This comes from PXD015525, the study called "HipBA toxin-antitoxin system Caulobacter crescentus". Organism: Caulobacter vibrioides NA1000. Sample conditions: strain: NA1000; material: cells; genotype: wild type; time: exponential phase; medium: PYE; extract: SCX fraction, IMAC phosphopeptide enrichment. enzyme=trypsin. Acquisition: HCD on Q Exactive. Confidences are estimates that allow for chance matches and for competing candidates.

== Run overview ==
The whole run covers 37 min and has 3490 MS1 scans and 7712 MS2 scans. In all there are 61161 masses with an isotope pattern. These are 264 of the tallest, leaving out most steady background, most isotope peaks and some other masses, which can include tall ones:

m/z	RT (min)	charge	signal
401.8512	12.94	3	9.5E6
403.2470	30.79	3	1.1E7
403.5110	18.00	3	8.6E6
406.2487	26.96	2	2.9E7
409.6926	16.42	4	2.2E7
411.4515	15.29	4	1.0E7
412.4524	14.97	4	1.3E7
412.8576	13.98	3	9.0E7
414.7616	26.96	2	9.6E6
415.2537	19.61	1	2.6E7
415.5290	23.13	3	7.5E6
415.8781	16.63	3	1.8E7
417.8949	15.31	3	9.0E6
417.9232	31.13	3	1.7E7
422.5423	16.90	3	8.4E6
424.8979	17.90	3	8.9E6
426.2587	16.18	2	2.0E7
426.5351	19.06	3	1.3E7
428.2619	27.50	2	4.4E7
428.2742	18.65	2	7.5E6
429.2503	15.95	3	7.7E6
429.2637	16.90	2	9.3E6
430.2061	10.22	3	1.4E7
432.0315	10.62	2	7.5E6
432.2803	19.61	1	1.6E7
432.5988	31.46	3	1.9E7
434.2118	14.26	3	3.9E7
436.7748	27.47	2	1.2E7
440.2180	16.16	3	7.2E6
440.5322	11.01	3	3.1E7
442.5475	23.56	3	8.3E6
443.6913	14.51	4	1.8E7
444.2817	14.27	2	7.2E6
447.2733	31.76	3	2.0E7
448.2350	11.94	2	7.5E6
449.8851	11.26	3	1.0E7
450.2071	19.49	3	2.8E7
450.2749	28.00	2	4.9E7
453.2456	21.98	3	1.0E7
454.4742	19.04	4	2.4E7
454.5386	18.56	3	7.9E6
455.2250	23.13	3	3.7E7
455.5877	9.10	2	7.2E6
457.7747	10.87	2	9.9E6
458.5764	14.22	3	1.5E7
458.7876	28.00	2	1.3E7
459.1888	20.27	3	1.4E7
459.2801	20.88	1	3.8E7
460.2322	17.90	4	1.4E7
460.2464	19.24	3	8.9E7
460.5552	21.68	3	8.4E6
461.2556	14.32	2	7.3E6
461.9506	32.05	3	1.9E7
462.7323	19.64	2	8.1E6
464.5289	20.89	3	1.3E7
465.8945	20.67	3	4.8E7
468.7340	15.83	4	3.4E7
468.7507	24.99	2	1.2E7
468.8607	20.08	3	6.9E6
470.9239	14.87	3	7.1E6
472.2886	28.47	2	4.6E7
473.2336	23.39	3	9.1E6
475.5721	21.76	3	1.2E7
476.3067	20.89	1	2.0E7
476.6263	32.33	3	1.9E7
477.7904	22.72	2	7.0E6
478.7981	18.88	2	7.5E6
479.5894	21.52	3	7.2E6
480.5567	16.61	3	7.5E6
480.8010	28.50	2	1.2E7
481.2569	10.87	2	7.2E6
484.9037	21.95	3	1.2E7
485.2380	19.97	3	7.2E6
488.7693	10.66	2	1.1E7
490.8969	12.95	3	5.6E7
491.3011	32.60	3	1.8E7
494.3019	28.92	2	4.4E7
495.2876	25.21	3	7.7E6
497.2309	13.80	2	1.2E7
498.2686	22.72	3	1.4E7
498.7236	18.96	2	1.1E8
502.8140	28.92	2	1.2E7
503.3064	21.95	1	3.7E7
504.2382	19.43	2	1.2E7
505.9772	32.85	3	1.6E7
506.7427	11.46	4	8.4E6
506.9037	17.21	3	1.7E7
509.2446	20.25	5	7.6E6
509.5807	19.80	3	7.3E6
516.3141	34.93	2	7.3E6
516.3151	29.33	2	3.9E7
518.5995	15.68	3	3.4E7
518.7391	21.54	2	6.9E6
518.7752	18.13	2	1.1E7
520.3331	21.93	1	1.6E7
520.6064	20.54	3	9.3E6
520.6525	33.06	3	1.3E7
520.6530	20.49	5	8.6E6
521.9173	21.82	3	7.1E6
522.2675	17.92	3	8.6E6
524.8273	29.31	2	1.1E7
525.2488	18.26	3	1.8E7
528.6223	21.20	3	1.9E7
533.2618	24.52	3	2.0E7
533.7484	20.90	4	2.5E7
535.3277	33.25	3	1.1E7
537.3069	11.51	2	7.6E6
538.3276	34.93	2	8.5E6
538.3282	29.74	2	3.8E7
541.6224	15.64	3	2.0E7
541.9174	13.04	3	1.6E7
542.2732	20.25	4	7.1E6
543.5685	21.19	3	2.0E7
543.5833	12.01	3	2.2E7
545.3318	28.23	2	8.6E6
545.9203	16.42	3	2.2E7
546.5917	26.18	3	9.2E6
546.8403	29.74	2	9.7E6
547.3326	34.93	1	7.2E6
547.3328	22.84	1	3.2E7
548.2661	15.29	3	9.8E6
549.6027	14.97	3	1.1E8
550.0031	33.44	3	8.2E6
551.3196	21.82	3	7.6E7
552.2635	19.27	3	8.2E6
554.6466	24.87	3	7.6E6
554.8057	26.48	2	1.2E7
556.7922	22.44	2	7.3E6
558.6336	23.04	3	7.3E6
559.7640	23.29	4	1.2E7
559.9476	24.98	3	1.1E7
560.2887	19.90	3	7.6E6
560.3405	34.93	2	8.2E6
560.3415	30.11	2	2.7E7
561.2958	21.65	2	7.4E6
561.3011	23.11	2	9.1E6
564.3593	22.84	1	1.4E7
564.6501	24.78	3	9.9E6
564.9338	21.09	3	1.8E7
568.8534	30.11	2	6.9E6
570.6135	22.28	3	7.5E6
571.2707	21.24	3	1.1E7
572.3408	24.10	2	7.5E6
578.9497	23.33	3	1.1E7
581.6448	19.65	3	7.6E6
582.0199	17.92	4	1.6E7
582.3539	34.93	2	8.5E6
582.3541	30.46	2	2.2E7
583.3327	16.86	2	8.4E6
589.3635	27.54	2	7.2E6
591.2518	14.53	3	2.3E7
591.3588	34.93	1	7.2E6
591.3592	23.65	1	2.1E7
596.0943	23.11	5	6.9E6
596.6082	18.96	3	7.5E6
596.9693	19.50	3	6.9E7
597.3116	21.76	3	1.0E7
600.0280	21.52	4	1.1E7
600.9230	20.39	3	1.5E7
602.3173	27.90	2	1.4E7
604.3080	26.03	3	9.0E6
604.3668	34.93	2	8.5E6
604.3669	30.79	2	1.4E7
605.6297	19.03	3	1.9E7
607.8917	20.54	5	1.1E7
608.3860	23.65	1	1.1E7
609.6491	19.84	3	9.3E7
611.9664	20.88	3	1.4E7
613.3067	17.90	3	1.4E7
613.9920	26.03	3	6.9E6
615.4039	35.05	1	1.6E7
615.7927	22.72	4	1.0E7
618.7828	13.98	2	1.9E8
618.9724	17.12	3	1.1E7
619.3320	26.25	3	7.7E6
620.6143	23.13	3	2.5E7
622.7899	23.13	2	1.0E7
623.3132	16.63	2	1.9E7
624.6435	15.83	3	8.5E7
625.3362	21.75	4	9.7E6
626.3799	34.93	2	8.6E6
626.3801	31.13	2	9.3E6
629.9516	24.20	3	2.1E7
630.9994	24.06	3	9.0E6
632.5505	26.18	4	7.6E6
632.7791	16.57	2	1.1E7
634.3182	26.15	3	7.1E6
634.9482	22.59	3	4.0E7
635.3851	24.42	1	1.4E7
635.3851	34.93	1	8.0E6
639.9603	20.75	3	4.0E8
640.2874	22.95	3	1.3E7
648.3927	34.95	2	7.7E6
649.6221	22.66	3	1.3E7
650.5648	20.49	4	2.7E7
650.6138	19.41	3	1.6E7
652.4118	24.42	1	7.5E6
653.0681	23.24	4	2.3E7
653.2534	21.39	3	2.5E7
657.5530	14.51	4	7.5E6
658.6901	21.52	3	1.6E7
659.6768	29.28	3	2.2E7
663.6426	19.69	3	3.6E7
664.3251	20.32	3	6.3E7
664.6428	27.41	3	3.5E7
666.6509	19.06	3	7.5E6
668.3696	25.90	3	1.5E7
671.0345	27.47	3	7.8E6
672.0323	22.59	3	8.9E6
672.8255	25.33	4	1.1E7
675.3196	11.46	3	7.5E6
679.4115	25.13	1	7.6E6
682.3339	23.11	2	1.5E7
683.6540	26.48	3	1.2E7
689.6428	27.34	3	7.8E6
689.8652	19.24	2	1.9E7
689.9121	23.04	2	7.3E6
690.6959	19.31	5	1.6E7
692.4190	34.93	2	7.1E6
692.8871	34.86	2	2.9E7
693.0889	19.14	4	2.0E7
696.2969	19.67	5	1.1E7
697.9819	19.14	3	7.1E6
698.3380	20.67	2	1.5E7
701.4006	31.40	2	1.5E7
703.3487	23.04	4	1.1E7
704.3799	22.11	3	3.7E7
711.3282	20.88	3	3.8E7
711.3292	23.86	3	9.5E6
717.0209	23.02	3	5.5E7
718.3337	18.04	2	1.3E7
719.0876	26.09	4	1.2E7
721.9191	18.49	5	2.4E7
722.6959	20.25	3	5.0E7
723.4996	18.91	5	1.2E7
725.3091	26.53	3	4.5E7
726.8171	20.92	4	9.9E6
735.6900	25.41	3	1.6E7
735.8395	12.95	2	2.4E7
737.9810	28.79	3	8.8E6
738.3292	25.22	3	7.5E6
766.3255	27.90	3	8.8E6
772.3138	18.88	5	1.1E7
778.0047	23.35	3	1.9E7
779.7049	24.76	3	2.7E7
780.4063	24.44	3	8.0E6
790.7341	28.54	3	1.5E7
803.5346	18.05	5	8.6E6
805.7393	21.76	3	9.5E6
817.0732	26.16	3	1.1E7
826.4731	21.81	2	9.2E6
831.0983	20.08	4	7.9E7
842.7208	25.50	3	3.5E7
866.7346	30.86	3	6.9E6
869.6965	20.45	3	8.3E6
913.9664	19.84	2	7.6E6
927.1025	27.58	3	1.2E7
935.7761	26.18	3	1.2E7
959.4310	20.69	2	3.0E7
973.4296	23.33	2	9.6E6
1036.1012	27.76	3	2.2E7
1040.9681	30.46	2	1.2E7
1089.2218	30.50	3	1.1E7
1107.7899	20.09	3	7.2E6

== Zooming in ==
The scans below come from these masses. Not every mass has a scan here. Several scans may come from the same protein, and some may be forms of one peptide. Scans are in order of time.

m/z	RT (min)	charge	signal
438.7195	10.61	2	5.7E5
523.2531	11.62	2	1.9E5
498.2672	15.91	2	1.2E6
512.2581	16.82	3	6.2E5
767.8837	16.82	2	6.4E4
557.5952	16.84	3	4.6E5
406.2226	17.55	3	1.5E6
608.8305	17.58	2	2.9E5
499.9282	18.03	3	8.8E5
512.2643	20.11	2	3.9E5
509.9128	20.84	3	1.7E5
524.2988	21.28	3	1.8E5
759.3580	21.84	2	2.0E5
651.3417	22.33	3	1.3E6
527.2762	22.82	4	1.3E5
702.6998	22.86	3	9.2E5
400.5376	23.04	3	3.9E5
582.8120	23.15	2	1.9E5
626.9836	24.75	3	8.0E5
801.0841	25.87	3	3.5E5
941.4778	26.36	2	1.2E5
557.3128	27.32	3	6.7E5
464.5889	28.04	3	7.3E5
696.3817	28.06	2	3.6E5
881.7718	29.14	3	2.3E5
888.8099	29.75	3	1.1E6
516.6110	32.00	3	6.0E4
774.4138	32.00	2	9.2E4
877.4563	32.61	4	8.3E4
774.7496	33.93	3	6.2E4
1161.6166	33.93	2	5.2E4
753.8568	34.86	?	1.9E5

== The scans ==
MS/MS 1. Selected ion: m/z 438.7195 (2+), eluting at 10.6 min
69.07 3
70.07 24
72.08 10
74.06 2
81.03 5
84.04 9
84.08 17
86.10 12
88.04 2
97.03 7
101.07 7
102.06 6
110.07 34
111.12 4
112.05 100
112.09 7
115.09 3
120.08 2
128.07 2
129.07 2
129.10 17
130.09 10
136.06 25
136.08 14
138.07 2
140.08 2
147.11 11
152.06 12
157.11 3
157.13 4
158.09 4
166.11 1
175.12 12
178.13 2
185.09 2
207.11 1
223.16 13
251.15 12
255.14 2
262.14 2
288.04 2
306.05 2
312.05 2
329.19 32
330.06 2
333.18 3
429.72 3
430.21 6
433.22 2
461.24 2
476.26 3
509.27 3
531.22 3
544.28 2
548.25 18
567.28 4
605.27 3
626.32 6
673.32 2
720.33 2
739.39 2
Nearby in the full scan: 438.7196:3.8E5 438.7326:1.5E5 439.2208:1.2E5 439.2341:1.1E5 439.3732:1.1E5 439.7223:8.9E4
Likeliest peptide: RFEDGPR (prob. 0.98)
From: NAD-specific glutamate dehydrogenase GdhZ (gdhZ, A0A0H3C571)
Peak assignments:
ion	m/z
Imm-P	70.07
Imm-E-H2O	84.04
Imm-D	88.04
Imm-E	102.06
Imm-R-NH3	112.09
Imm-F	120.08
y1-H2O	157.11
y1-NH3	158.09
y1	175.12
y2-NH3	255.14
y3	329.19
prec-NH3^2	430.21
b3	433.22
b4-NH3	531.22
b4	548.25
b5	605.27
y6	720.33

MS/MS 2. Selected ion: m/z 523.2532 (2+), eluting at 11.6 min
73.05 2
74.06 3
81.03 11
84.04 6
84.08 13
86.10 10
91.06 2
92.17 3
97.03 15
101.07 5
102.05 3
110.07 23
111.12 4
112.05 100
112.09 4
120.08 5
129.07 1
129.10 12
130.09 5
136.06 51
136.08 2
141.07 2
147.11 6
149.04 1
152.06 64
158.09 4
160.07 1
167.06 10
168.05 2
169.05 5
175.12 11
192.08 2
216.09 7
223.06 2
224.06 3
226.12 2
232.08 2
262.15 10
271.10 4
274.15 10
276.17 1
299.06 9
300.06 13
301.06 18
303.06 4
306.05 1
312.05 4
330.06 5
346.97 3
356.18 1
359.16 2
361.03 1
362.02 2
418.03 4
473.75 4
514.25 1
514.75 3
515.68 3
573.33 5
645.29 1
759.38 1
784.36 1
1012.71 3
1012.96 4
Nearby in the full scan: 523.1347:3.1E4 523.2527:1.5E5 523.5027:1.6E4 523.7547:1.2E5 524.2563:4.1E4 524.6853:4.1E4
Likeliest peptide: (+27.99)-GGQLDRESR (prob. 0.35)
From: NAD-specific glutamate dehydrogenase GdhZ (gdhZ, A0A0H3C571), if the peptide is right
Peak assignments:
ion	m/z
Imm-E-H2O	84.04
Imm-L/I	86.10
Imm-Q	101.07
Imm-E	102.05
Imm-R-NH3	112.09
y1-NH3	158.09
y1	175.12
y2	262.15
b3	271.10
y4^2	274.15
prec-H2O^2	514.25
y5-NH3	645.29
b7	784.36

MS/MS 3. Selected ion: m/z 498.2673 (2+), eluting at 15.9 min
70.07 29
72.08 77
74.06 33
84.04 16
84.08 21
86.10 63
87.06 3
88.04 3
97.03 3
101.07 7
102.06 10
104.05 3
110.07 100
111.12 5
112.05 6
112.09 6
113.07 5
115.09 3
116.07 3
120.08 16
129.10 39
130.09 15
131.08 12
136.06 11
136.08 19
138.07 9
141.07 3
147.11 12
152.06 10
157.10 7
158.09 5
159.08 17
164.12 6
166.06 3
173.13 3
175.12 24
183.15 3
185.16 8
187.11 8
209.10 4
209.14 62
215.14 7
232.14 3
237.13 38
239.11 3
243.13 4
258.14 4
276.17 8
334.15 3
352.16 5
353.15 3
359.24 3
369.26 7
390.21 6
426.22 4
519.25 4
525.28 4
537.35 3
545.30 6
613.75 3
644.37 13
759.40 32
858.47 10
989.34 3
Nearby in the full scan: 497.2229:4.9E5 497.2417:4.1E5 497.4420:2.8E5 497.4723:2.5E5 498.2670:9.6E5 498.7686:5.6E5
Likeliest peptide: HVDVGEALR (prob. 0.99)
From: Ribosome hibernation promoting factor (hpf, A0A0H3CE34)
Peak assignments:
ion	m/z
Imm-V	72.08
Imm-E-H2O	84.04
Imm-L/I	86.10
Imm-D	88.04
Imm-E	102.06
Imm-H	110.07
Imm-R-NH3	112.09
int(VG-CO)	129.10
int(VG)	157.10
y1-NH3	158.09
y1	175.12
a2	209.14
b2	237.13
b3-H2O	334.15
b3	352.16
y3	359.24
y5	545.30
y6	644.37
y7	759.40
y8	858.47

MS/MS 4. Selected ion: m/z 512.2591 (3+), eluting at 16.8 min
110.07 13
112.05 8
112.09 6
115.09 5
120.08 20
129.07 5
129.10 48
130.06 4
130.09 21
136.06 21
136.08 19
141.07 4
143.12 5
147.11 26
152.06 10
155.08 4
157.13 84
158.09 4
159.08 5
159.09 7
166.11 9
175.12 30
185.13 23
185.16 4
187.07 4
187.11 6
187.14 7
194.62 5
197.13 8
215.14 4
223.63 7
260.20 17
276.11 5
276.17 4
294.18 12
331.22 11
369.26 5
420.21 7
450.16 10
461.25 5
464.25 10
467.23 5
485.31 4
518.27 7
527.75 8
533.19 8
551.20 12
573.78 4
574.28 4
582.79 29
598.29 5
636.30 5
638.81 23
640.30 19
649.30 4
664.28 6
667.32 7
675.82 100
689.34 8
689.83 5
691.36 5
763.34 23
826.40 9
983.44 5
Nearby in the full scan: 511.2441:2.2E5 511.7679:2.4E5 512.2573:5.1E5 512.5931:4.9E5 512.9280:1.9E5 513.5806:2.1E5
Likeliest peptide: AIADEQAQFTERR (prob. 0.99)
From: Membrane fusion protein (MFP) family protein (rsaE, A0A0H3C6E1)
Peak assignments:
ion	m/z
Imm-R-NH3	112.09
Imm-F	120.08
a2	157.13
y1-NH3	158.09
int(AD-CO)	159.08
y2^2	166.11
y1	175.12
b2	185.13
int(AD)	187.07
y2	331.22
y8^2	518.27
y9-H2O^2	573.78
y9-NH3^2	574.28
y9^2	582.79
y10^2	640.30
y11^2	675.82
y5-NH3	691.36

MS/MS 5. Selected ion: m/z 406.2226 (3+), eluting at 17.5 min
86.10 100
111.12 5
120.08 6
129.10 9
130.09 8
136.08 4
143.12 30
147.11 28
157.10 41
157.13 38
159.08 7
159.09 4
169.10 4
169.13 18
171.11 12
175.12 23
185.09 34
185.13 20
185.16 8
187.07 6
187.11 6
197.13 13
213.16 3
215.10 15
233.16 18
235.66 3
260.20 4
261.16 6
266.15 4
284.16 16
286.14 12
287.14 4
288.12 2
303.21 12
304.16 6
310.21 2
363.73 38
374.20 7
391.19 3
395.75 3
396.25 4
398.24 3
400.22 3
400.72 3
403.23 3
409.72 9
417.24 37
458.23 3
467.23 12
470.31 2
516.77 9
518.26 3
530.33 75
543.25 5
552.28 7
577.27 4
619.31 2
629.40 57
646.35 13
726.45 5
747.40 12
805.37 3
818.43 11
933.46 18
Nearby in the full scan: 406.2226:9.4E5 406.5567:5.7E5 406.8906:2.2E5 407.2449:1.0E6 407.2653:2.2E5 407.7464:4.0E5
Likeliest peptide: LAVDATDLDRK (prob. 0.99)
From: M61 glycyl aminopeptidase (CCNA_03146, A0A0H3CCH2)
Peak assignments:
ion	m/z
Imm-L/I	86.10
y1-H2O	129.10
y1-NH3	130.09
y1	147.11
a2	157.13
b2	185.13
int(AVD)	286.14
int(DAT)	288.12
y2	303.21
y6^2	374.20
prec-H2O^3	400.22
y7-H2O^2	400.72
y7^2	409.72
y8-H2O^2	458.23
y8^2	467.23
y9^2	516.77
y10^2	552.28
y5	646.35
y6	747.40
y7	818.43
y8	933.46

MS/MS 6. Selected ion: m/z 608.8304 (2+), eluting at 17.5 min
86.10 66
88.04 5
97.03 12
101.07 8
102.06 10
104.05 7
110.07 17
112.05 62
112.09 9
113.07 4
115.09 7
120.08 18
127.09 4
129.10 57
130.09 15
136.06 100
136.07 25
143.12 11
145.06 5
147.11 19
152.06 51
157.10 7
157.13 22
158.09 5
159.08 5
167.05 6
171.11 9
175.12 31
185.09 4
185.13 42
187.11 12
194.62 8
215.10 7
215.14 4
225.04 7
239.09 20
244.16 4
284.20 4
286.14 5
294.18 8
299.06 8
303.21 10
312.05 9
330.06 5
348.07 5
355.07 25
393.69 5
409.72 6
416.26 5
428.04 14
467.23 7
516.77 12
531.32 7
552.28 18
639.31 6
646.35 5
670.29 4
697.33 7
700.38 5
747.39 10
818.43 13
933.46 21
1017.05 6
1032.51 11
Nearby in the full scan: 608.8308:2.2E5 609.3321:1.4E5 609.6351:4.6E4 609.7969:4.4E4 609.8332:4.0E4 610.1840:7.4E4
The same neutral mass as scan 5, in a different charge state and at about the same time. The peaks in common include that scan's y5, y6, y7, y7^2, y8, y8^2, y9^2 and y10^2.
Likeliest peptide: LAVDATDLDRK (prob. 0.99)
From: M61 glycyl aminopeptidase (CCNA_03146, A0A0H3CCH2)
Peak assignments:
ion	m/z
Imm-L/I	86.10
Imm-D	88.04
Imm-R-NH3	112.09
y1-H2O	129.10
y1-NH3	130.09
y1	147.11
a2	157.13
b2	185.13
b3	284.20
int(AVD)	286.14
y2	303.21
y7^2	409.72
y8^2	467.23
y9^2	516.77
y4	531.32
y10^2	552.28
y5	646.35
y6	747.39
y7	818.43
y8	933.46

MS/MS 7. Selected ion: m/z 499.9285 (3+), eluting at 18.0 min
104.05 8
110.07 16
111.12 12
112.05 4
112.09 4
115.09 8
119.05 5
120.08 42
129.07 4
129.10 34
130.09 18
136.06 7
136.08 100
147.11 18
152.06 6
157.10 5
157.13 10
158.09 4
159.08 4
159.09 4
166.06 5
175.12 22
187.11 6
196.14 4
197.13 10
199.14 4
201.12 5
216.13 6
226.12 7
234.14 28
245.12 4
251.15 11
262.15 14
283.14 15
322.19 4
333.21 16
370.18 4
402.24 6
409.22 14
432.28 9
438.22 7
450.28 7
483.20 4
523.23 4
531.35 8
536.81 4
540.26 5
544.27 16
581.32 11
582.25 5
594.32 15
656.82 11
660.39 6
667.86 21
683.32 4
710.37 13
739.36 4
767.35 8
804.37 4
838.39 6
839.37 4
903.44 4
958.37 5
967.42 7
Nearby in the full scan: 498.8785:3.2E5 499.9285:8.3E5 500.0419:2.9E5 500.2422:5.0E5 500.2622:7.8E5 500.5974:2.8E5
Likeliest peptide: YFDRGGAAEVVVSK (prob. 0.99)
From: Ribosome hibernation promoting factor (hpf, A0A0H3CE34)
Peak assignments:
ion	m/z
Imm-R-NH3	112.09
Imm-F	120.08
int(GA)	129.07
y1-H2O	129.10
y1-NH3	130.09
Imm-Y	136.08
y1	147.11
int(VS)	187.11
int(VV)	199.14
y2-H2O	216.13
y2	234.14
a2	283.14
y6-NH3^2	322.19
y3	333.21
y4	432.28
y5	531.35
y11^2	536.81
y12^2	594.32
y6	660.39
y13^2	667.86
b7	767.35
b8	838.39
b9	967.42

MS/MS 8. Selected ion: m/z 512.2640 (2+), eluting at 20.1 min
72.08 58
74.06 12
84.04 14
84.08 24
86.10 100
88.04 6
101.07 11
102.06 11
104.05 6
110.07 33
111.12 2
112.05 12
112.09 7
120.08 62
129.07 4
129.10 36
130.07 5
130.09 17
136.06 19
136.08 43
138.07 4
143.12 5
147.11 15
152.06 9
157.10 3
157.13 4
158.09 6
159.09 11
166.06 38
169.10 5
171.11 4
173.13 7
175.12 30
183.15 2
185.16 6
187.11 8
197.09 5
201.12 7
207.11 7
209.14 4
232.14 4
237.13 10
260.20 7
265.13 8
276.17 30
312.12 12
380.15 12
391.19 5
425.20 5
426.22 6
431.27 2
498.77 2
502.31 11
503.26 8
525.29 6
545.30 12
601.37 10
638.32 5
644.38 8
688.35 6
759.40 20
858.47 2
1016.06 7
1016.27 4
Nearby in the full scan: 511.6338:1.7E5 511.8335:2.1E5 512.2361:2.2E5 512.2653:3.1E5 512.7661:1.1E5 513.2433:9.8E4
Relative to scan 3, this peptide measures about 27.99 Da heavier. The peaks in common include that scan's y1, y5, y6, y7 and y8. Shifted by that mass: scan 3's b2 to 265.13, b3 to 380.15.
Likeliest peptide: (+27.99)-HVDVGEALR (prob. 0.85)
From: Ribosome hibernation promoting factor (hpf, A0A0H3CE34)
Peak assignments:
ion	m/z
Imm-V	72.08
Imm-E-H2O	84.04
Imm-L/I	86.10
Imm-D	88.04
Imm-E	102.06
Imm-H	110.07
Imm-R-NH3	112.09
int(VG-CO)	129.10
a1	138.07
int(VG)	157.10
y1-NH3	158.09
b1	166.06
y1	175.12
a2	237.13
b2	265.13
b3	380.15
prec-H2O^2	503.26
y5	545.30
y6	644.38
y7	759.40
y8	858.47

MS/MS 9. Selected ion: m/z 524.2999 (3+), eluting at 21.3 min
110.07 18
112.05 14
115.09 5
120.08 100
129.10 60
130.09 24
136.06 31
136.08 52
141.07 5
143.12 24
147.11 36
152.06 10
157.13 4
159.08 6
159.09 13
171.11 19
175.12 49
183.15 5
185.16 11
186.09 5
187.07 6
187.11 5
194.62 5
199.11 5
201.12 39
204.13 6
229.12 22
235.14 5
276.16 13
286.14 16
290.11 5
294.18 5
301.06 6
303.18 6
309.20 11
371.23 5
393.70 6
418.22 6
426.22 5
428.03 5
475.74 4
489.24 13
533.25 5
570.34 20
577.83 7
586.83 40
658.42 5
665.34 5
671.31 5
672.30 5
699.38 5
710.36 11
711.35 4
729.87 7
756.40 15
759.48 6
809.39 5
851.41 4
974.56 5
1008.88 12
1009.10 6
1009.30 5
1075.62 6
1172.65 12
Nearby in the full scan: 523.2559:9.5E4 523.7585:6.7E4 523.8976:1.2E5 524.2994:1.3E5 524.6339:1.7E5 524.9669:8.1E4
Likeliest peptide: VEGLPTNTTLLERK (prob. 0.99)
From: NAD-specific glutamate dehydrogenase GdhZ (gdhZ, A0A0H3C571)
Peak assignments:
ion	m/z
y1-H2O	129.10
y1-NH3	130.09
y1	147.11
a2	201.12
b2	229.12
b3	286.14
y10-H2O^2	577.83
y10^2	586.83
y5	658.42
y6	759.48
y8	974.56
y9	1075.62
y10	1172.65

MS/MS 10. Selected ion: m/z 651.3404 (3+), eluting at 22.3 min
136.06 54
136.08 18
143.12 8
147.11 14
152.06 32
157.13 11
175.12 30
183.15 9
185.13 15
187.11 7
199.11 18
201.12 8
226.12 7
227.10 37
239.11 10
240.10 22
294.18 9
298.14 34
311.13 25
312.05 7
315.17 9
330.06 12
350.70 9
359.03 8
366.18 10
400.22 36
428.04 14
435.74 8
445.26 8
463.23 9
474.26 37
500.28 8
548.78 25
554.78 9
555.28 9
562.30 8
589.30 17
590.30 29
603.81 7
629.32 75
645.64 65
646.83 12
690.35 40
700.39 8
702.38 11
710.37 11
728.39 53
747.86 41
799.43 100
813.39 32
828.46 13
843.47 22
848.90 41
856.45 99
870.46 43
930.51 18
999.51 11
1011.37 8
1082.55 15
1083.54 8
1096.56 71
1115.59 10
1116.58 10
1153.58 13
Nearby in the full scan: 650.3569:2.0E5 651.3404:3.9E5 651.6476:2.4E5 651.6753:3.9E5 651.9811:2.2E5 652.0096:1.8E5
Likeliest peptide: TRIEEVQPEAPLDGLER (prob. 0.99)
From: M61 glycyl aminopeptidase (CCNA_03146, A0A0H3CCH2)
Peak assignments:
ion	m/z
y1	175.12
int(PE-CO)	199.11
int(QP)	226.12
int(PE)	227.10
int(PEA)	298.14
b5^2	315.17
y7^2	400.22
y8^2	435.74
y4	474.26
b4	500.28
y10^2	548.78
y5	589.30
y11-H2O^2	603.81
b5	629.32
a6	700.39
y6	702.38
b6	728.39
y7	799.43
a7	828.46
b7	856.45
y8	870.46
y9	999.51
b9	1082.55
y10	1096.56
b10	1153.58

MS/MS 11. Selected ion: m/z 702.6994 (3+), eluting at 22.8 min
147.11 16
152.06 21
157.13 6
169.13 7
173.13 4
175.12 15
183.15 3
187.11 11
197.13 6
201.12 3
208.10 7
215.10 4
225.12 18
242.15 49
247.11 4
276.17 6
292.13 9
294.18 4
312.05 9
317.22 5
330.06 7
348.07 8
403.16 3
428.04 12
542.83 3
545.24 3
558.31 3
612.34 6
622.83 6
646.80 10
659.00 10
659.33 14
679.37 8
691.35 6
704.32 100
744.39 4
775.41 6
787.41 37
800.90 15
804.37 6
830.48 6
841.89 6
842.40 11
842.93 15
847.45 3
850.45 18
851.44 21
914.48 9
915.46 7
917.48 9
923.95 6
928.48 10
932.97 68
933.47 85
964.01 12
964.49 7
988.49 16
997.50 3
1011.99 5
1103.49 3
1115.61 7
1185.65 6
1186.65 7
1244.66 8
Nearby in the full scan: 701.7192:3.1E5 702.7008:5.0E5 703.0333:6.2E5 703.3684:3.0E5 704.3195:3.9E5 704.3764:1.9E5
Likeliest peptide: LQYQSEIEGIDRQTQGLK (prob. 0.99)
From: Membrane fusion protein (MFP) family protein (rsaE, A0A0H3C6E1)
Peak assignments:
ion	m/z
y1	147.11
b2-NH3	225.12
b2	242.15
y3	317.22
y10^2	558.31
y11^2	622.83
y12^2	679.37
y14^2	787.41
y7	830.48
y15-NH3^2	842.93
y15^2	851.44
b16^2	923.95
y8-NH3	928.48
y16^2	932.97
y16^2 M+1	933.47
y17-NH3^2	988.49
y10	1115.61
y11	1244.66

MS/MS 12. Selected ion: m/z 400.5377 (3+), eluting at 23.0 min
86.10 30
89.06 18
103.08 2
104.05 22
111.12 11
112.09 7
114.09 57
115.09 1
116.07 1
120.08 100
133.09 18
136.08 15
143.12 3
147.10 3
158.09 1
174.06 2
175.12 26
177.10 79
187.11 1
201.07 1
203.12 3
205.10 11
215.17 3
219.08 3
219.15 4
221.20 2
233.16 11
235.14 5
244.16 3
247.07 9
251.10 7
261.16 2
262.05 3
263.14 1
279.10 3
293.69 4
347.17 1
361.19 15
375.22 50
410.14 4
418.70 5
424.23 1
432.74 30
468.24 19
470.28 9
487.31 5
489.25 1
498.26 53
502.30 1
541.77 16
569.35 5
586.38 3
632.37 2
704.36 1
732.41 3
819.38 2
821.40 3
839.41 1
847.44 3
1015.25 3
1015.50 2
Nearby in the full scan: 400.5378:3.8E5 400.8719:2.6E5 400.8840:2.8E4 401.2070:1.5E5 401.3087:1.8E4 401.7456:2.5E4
Likeliest peptide: GFMDYVGVRR (prob. 0.99)
From: NAD-specific glutamate dehydrogenase GdhZ (gdhZ, A0A0H3C571)
Peak assignments:
ion	m/z
Imm-M	104.05
Imm-R-NH3	112.09
Imm-F	120.08
Imm-Y	136.08
y1-NH3	158.09
y1	175.12
a2	177.10
b2	205.10
int(MD-CO)	219.08
int(YV-CO)	235.14
y4^2	244.16
int(MD)	247.07
int(DY-CO)	251.10
int(YV)	263.14
int(DY)	279.10
y5^2	293.69
y6^2	375.22
int(MDY)	410.14
y7-NH3^2	424.23
y7^2	432.74
y4-NH3	470.28
y4	487.31
y8-H2O^2	489.25
y8^2	498.26
y5-NH3	569.35
y5	586.38
y6-NH3	732.41
y7-NH3	847.44

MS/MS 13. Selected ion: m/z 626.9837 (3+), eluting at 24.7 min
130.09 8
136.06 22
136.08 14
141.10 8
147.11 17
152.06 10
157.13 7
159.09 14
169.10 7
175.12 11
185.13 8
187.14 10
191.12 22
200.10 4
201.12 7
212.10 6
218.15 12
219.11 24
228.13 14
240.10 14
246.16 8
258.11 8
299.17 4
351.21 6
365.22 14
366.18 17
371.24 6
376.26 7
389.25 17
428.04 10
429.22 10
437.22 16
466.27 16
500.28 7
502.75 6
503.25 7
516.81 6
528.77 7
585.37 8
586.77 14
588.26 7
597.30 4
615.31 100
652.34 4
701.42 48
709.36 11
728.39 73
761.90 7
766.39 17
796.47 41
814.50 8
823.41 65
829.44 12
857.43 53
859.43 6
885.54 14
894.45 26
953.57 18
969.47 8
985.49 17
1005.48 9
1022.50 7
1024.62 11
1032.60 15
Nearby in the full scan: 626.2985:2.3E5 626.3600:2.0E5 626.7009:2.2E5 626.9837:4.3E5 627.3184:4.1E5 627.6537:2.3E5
Likeliest peptide: RTIEDIEQAGGGWTFAK (prob. 0.99)
From: NAD-specific glutamate dehydrogenase GdhZ (gdhZ, A0A0H3C571)
Peak assignments:
ion	m/z
y1-NH3	130.09
y1	147.11
Imm-W	159.09
int(FA-CO)	191.12
int(QA)	200.10
y2-NH3	201.12
y2	218.15
int(FA)	219.11
int(EQ-H2O)	240.10
int(EQ)	258.11
y3	365.22
b3	371.24
b7^2	429.22
y4	466.27
b4	500.28
y10-H2O^2	502.75
y10-H2O^2 M+1	503.25
b9^2	528.77
b5-H2O	597.30
b5	615.31
y5	652.34
y6	709.36
b6	728.39
y7	766.39
y8	823.41
a7	829.44
b7	857.43
y9	894.45
b8	985.49
y10-NH3	1005.48
y10	1022.50

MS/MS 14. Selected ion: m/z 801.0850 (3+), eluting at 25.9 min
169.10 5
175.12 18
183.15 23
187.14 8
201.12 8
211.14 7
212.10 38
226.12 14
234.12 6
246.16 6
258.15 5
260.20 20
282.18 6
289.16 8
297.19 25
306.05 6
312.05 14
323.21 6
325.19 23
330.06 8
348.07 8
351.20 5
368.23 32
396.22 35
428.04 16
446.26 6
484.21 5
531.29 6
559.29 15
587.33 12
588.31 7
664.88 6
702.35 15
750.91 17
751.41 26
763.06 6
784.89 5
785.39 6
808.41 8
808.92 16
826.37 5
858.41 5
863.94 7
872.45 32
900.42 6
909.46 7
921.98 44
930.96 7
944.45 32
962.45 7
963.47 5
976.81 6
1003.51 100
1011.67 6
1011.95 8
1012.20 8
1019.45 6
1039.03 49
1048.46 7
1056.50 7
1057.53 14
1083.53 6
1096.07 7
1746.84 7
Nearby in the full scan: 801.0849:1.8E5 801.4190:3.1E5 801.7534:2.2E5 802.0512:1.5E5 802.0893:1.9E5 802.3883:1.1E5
Likeliest peptide: GGPLAYVQDGDVIRVNAETGELK (prob. 0.90)
From: Phosphogluconate dehydratase (edd, A0A0H3CB86)
Peak assignments:
ion	m/z
int(PL-CO)	183.15
int(PL)	211.14
b3	212.10
y2	260.20
int(PLA)	282.18
a4	297.19
b4	325.19
a5	368.23
b5	396.22
y4	446.26
y12^2	664.88
y14^2	750.91
y14^2 M+1	751.41
y15^2	808.41
y15^2 M+1	808.92
y16-NH3^2	863.94
y16^2	872.45
y17^2	921.98
y18^2	1003.51
y19^2	1039.03

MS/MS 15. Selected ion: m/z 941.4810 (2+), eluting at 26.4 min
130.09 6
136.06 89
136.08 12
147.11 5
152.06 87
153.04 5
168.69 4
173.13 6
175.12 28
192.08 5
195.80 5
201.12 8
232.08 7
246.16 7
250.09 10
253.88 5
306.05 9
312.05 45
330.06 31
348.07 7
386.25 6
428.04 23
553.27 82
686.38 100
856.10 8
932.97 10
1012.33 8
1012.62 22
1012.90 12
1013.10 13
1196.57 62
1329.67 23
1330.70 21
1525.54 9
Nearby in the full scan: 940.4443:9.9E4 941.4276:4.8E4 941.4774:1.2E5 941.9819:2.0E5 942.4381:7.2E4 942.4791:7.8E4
Likeliest peptide: (-17.03)-QLRGDPNAFVDPTELAR (prob. 0.90)
From: Beta-lactamase, type II (CCNA_02223, A0A0H3C8I8)
Peak assignments:
ion	m/z
y1	175.12
y2	246.16
b5	553.27
y6	686.38
b11	1196.57
y12	1329.67

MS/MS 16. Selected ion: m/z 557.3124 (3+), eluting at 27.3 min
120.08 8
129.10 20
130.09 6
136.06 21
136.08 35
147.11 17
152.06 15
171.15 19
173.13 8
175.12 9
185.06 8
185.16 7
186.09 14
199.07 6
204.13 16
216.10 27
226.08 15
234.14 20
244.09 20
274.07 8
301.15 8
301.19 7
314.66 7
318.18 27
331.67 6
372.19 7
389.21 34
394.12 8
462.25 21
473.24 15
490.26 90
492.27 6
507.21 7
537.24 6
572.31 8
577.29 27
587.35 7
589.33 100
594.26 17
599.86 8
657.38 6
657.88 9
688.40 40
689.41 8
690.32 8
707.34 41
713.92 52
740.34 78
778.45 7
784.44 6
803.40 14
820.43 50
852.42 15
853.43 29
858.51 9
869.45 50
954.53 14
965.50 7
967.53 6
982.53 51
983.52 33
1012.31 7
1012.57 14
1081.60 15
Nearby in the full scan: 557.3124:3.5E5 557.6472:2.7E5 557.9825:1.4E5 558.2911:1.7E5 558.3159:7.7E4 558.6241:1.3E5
Likeliest peptide: NELDRLAGLVVTANGK (prob. 0.99)
From: M61 glycyl aminopeptidase (CCNA_03146, A0A0H3CCH2)
Peak assignments:
ion	m/z
y1-H2O	129.10
y1-NH3	130.09
y1	147.11
int(AN)	186.09
y2	204.13
a2	216.10
b2-H2O	226.08
b2	244.09
y3-NH3	301.15
b5^2	314.66
y3	318.18
y4-NH3	372.19
y4	389.21
y5-NH3	473.24
y5	490.26
y6-NH3	572.31
y6	589.33
y12^2	599.86
y13^2	657.38
y13^2 M+1	657.88
y7	688.40
y14^2	713.92
y15^2	778.45
b8-NH3	852.42
y9	858.51
b8	869.45
a9	954.53
b9-NH3	965.50
b9	982.53
b10	1081.60
Another precursor seems to contribute: DNGLHGLIIYDDLSK, 3+, precursor 558.29. Ions: y2 234.14, y4 462.25, b5 537.24, b6 594.26, b7 707.34, y6 740.34, b8 820.43, y7 853.43

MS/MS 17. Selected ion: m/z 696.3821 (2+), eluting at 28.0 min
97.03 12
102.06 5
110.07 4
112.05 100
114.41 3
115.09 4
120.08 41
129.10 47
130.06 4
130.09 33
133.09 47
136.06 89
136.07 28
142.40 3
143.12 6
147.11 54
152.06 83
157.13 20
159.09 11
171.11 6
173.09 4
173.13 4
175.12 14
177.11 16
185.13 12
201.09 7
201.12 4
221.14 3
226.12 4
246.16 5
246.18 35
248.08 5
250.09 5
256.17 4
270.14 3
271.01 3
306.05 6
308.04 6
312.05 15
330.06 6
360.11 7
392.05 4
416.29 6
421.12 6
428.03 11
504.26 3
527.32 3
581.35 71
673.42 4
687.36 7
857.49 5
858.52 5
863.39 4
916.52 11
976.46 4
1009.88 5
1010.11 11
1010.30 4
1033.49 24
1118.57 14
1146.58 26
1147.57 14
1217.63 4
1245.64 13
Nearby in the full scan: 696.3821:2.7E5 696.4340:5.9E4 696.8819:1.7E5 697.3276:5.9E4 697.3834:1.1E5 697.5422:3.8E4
Likeliest peptide: DDFRTEVLGLVK (prob. 0.99)
From: NAD-specific glutamate dehydrogenase GdhZ (gdhZ, A0A0H3C571)
Peak assignments:
ion	m/z
Imm-E	102.06
Imm-F	120.08
y1-H2O	129.10
y1-NH3	130.09
y1	147.11
y2	246.18
y4	416.29
y10^2	581.35
prec-H2O^2	687.36
y8	858.52
b7	863.39
b8	976.46
b9	1033.49
b10	1146.58
b11	1245.64

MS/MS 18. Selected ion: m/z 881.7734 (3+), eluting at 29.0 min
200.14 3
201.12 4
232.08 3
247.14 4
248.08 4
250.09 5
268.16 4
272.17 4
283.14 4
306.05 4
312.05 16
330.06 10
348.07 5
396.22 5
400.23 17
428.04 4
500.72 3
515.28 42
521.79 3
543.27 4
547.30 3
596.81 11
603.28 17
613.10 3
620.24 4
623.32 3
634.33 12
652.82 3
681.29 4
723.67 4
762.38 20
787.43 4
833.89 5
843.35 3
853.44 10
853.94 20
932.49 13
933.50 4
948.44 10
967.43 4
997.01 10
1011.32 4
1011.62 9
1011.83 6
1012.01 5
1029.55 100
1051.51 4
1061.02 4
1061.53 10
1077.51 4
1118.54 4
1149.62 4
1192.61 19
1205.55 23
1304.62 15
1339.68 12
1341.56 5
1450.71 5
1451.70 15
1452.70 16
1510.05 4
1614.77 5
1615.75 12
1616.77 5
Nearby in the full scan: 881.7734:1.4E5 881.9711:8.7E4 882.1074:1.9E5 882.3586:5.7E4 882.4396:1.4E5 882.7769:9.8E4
Likeliest peptide: WLEDHPAVEQVFYPGLQSFPQR (prob. 0.99)
From: L-methionine gamma-lyase (CCNA_03271, A0A0H3CCV9)
Peak assignments:
ion	m/z
int(VF)	247.14
int(PAV)	268.16
a2	272.17
int(PGLQ)	396.22
y3	400.23
y9^2	515.28
y4	547.30
y10^2	596.81
b10^2	603.28
y5	634.33
b11^2	652.82
b5	681.29
y6	762.38
y8	932.49
b8	948.44
y9	1029.55
b9	1077.51
y10	1192.61
b10	1205.55
b11	1304.62
y11	1339.68
b12	1451.70
b12 M+1	1452.70
b13	1614.77

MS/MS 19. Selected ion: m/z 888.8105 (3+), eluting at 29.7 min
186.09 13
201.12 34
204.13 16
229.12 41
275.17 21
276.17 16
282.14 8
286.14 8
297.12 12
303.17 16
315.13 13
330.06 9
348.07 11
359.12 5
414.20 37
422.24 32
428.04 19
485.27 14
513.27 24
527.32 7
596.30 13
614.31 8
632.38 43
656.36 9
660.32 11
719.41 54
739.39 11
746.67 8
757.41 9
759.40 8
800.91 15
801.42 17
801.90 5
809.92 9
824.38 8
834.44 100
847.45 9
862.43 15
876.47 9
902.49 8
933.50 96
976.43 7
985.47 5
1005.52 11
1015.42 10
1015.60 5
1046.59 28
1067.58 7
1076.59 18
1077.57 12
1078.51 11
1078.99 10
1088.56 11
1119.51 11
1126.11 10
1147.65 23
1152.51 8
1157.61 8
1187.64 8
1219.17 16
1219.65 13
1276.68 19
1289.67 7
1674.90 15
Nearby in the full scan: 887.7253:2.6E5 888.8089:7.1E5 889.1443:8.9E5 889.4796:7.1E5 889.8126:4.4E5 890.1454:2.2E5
Likeliest peptide: VEGQVTTFKPTTVETLVDSPIFAGK (prob. 0.99)
From: M61 glycyl aminopeptidase (CCNA_03146, A0A0H3CCH2)
Peak assignments:
ion	m/z
int(GQ)	186.09
a2	201.12
y2	204.13
b2	229.12
y3	275.17
int(FK)	276.17
b3	286.14
int(EGQ-H2O)	297.12
int(EGQ)	315.13
b4	414.20
y4	422.24
a5	485.27
b5	513.27
b6-H2O	596.30
b6	614.31
y6	632.38
y7	719.41
b14^2	759.40
b15-H2O^2	800.91
b15-H2O^2 M+1	801.42
b15^2	809.92
y8	834.44
b8	862.43
y9	933.50
y10	1046.59
y20-H2O^2	1067.58
y20^2	1076.59
y21^2	1126.11
y12	1276.68
b12	1289.67
y16	1674.90

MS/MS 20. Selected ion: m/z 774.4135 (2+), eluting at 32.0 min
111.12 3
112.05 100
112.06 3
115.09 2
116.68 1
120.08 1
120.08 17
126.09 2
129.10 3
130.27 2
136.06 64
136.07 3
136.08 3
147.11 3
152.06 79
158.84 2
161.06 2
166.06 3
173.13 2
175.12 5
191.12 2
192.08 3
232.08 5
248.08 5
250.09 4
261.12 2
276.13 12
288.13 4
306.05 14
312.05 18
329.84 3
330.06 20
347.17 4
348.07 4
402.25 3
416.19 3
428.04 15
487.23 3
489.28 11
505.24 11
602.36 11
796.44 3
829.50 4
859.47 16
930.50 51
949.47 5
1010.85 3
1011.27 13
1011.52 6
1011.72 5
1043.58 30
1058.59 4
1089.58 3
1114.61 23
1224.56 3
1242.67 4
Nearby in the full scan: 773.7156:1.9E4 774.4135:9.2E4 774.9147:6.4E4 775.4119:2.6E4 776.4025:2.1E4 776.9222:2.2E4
Likeliest peptide: ASFQAIAQEISNLR (prob. 0.99)
From: TadG/vWA-family protein CpaL (cpaL, A0A0H3C404)
Peak assignments:
ion	m/z
Imm-F	120.08
y1	175.12
b3-H2O	288.13
int(FQA)	347.17
y3	402.25
b4-H2O	416.19
b5-H2O	487.23
y4	489.28
b5	505.24
y5	602.36
y7	859.47
y8	930.50
y9	1043.58
y10	1114.61
y11	1242.67

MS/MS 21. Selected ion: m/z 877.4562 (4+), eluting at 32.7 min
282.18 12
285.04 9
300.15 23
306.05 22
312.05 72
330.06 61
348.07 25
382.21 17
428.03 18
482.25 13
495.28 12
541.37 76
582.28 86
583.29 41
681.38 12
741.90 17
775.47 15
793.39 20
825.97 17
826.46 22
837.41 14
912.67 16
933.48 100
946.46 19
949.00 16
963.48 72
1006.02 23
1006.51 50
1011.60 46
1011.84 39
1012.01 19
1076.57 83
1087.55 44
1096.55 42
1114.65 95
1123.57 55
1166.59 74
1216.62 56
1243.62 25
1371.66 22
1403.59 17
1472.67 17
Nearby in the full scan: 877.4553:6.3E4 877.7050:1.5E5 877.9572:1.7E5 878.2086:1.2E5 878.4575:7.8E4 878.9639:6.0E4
Likeliest peptide: ALDPNAPNIGIVSAYNDMLSAHQPLEAYPALIK (prob. 0.90)
From: Phosphogluconate dehydratase (edd, A0A0H3CB86)
Peak assignments:
ion	m/z
int(PAL)	282.18
b3	300.15
int(PNIG)	382.21
y5	541.37
b6	582.28
y12-H2O^2	681.38
y7	775.47
b8	793.39
y15^2	825.97
b10-NH3	946.46
y17^2	949.00
b10	963.48
y18^2	1006.02
b11	1076.57
y19^2	1087.55
y10	1114.65
y21^2	1166.59

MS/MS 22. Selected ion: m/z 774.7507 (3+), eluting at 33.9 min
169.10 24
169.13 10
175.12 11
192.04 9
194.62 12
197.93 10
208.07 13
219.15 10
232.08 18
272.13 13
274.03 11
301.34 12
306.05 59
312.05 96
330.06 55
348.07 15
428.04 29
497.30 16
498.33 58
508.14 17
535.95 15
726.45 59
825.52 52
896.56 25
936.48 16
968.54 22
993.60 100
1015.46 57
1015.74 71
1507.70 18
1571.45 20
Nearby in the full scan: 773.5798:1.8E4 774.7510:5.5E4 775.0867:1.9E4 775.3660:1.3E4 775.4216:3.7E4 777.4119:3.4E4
Likeliest peptide: FVGLFTAEAYETPAVEVPLIR (prob. 0.90)
From: NAD-specific glutamate dehydrogenase GdhZ (gdhZ, A0A0H3C571)
Peak assignments:
ion	m/z
y1	175.12
a2	219.15
y4	498.33
y6	726.45
y7	825.52
y8	896.56
b9	936.48
y9	993.60

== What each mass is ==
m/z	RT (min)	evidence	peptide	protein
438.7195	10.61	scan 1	RFEDGPR	gdhZ
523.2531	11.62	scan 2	(+27.99)-GGQLDRESR (only a guess)	gdhZ, if the peptide is right
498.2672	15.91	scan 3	HVDVGEALR	hpf
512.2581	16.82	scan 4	AIADEQAQFTERR	rsaE
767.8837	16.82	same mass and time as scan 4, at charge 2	AIADEQAQFTERR	rsaE
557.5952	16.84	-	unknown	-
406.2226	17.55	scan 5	LAVDATDLDRK	M61 glycyl aminopeptidase (A0A0H3CCH2)
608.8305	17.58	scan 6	LAVDATDLDRK	M61 glycyl aminopeptidase (A0A0H3CCH2)
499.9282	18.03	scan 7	YFDRGGAAEVVVSK	hpf
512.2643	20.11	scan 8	(+27.99)-HVDVGEALR	hpf
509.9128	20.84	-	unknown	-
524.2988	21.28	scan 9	VEGLPTNTTLLERK	gdhZ
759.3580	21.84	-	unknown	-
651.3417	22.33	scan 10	TRIEEVQPEAPLDGLER	M61 glycyl aminopeptidase (A0A0H3CCH2)
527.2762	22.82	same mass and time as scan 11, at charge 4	LQYQSEIEGIDRQTQGLK	rsaE
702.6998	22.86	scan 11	LQYQSEIEGIDRQTQGLK	rsaE
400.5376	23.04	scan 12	GFMDYVGVRR	gdhZ
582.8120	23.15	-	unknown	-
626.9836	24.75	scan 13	RTIEDIEQAGGGWTFAK	gdhZ
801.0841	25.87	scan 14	GGPLAYVQDGDVIRVNAETGELK	edd
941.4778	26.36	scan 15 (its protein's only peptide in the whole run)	(-17.03)-QLRGDPNAFVDPTELAR	Beta-lactamase, type II (A0A0H3C8I8) (rests on one peptide)
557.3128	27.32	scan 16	NELDRLAGLVVTANGK	M61 glycyl aminopeptidase (A0A0H3CCH2)
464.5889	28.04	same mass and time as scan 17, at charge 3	DDFRTEVLGLVK	gdhZ
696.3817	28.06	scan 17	DDFRTEVLGLVK	gdhZ
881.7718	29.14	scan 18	WLEDHPAVEQVFYPGLQSFPQR	L-methionine gamma-lyase (A0A0H3CCV9)
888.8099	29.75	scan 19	VEGQVTTFKPTTVETLVDSPIFAGK	M61 glycyl aminopeptidase (A0A0H3CCH2)
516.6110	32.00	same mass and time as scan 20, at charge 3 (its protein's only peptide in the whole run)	ASFQAIAQEISNLR	cpaL (rests on one peptide)
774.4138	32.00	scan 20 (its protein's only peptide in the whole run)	ASFQAIAQEISNLR	cpaL (rests on one peptide)
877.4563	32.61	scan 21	ALDPNAPNIGIVSAYNDMLSAHQPLEAYPALIK	edd
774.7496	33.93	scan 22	FVGLFTAEAYETPAVEVPLIR	gdhZ
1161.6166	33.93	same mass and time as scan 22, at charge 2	FVGLFTAEAYETPAVEVPLIR	gdhZ
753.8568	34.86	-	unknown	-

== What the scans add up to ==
- Scans 1, 9, 12, 13, 17 and 22: 6 peptides of NAD-specific glutamate dehydrogenase GdhZ (gdhZ, A0A0H3C571). These scans cover residues 288-297, 310-330, 542-548, 811-822, 1241-1254 and 1576-1592 of its 1607 residues. Scan 2 may belong here too.
- Scans 3, 7 and 8: 2 peptides of Ribosome hibernation promoting factor (hpf, A0A0H3CE34). These scans cover residues 9-17 and 31-44 of its 208 residues.
- Scans 4 and 11: 2 peptides of Membrane fusion protein (MFP) family protein (rsaE, A0A0H3C6E1). These scans cover residues 141-153 and 168-185 of its 436 residues.
- Scans 5, 6, 10, 16 and 19: 4 peptides of M61 glycyl aminopeptidase (CCNA_03146, A0A0H3CCH2). These scans cover residues 59-69, 101-116, 207-231 and 504-520 of its 653 residues.
- Scans 14 and 21: 2 peptides of Phosphogluconate dehydratase (edd, A0A0H3CB86). These scans cover residues 62-94 and 534-556 of its 602 residues.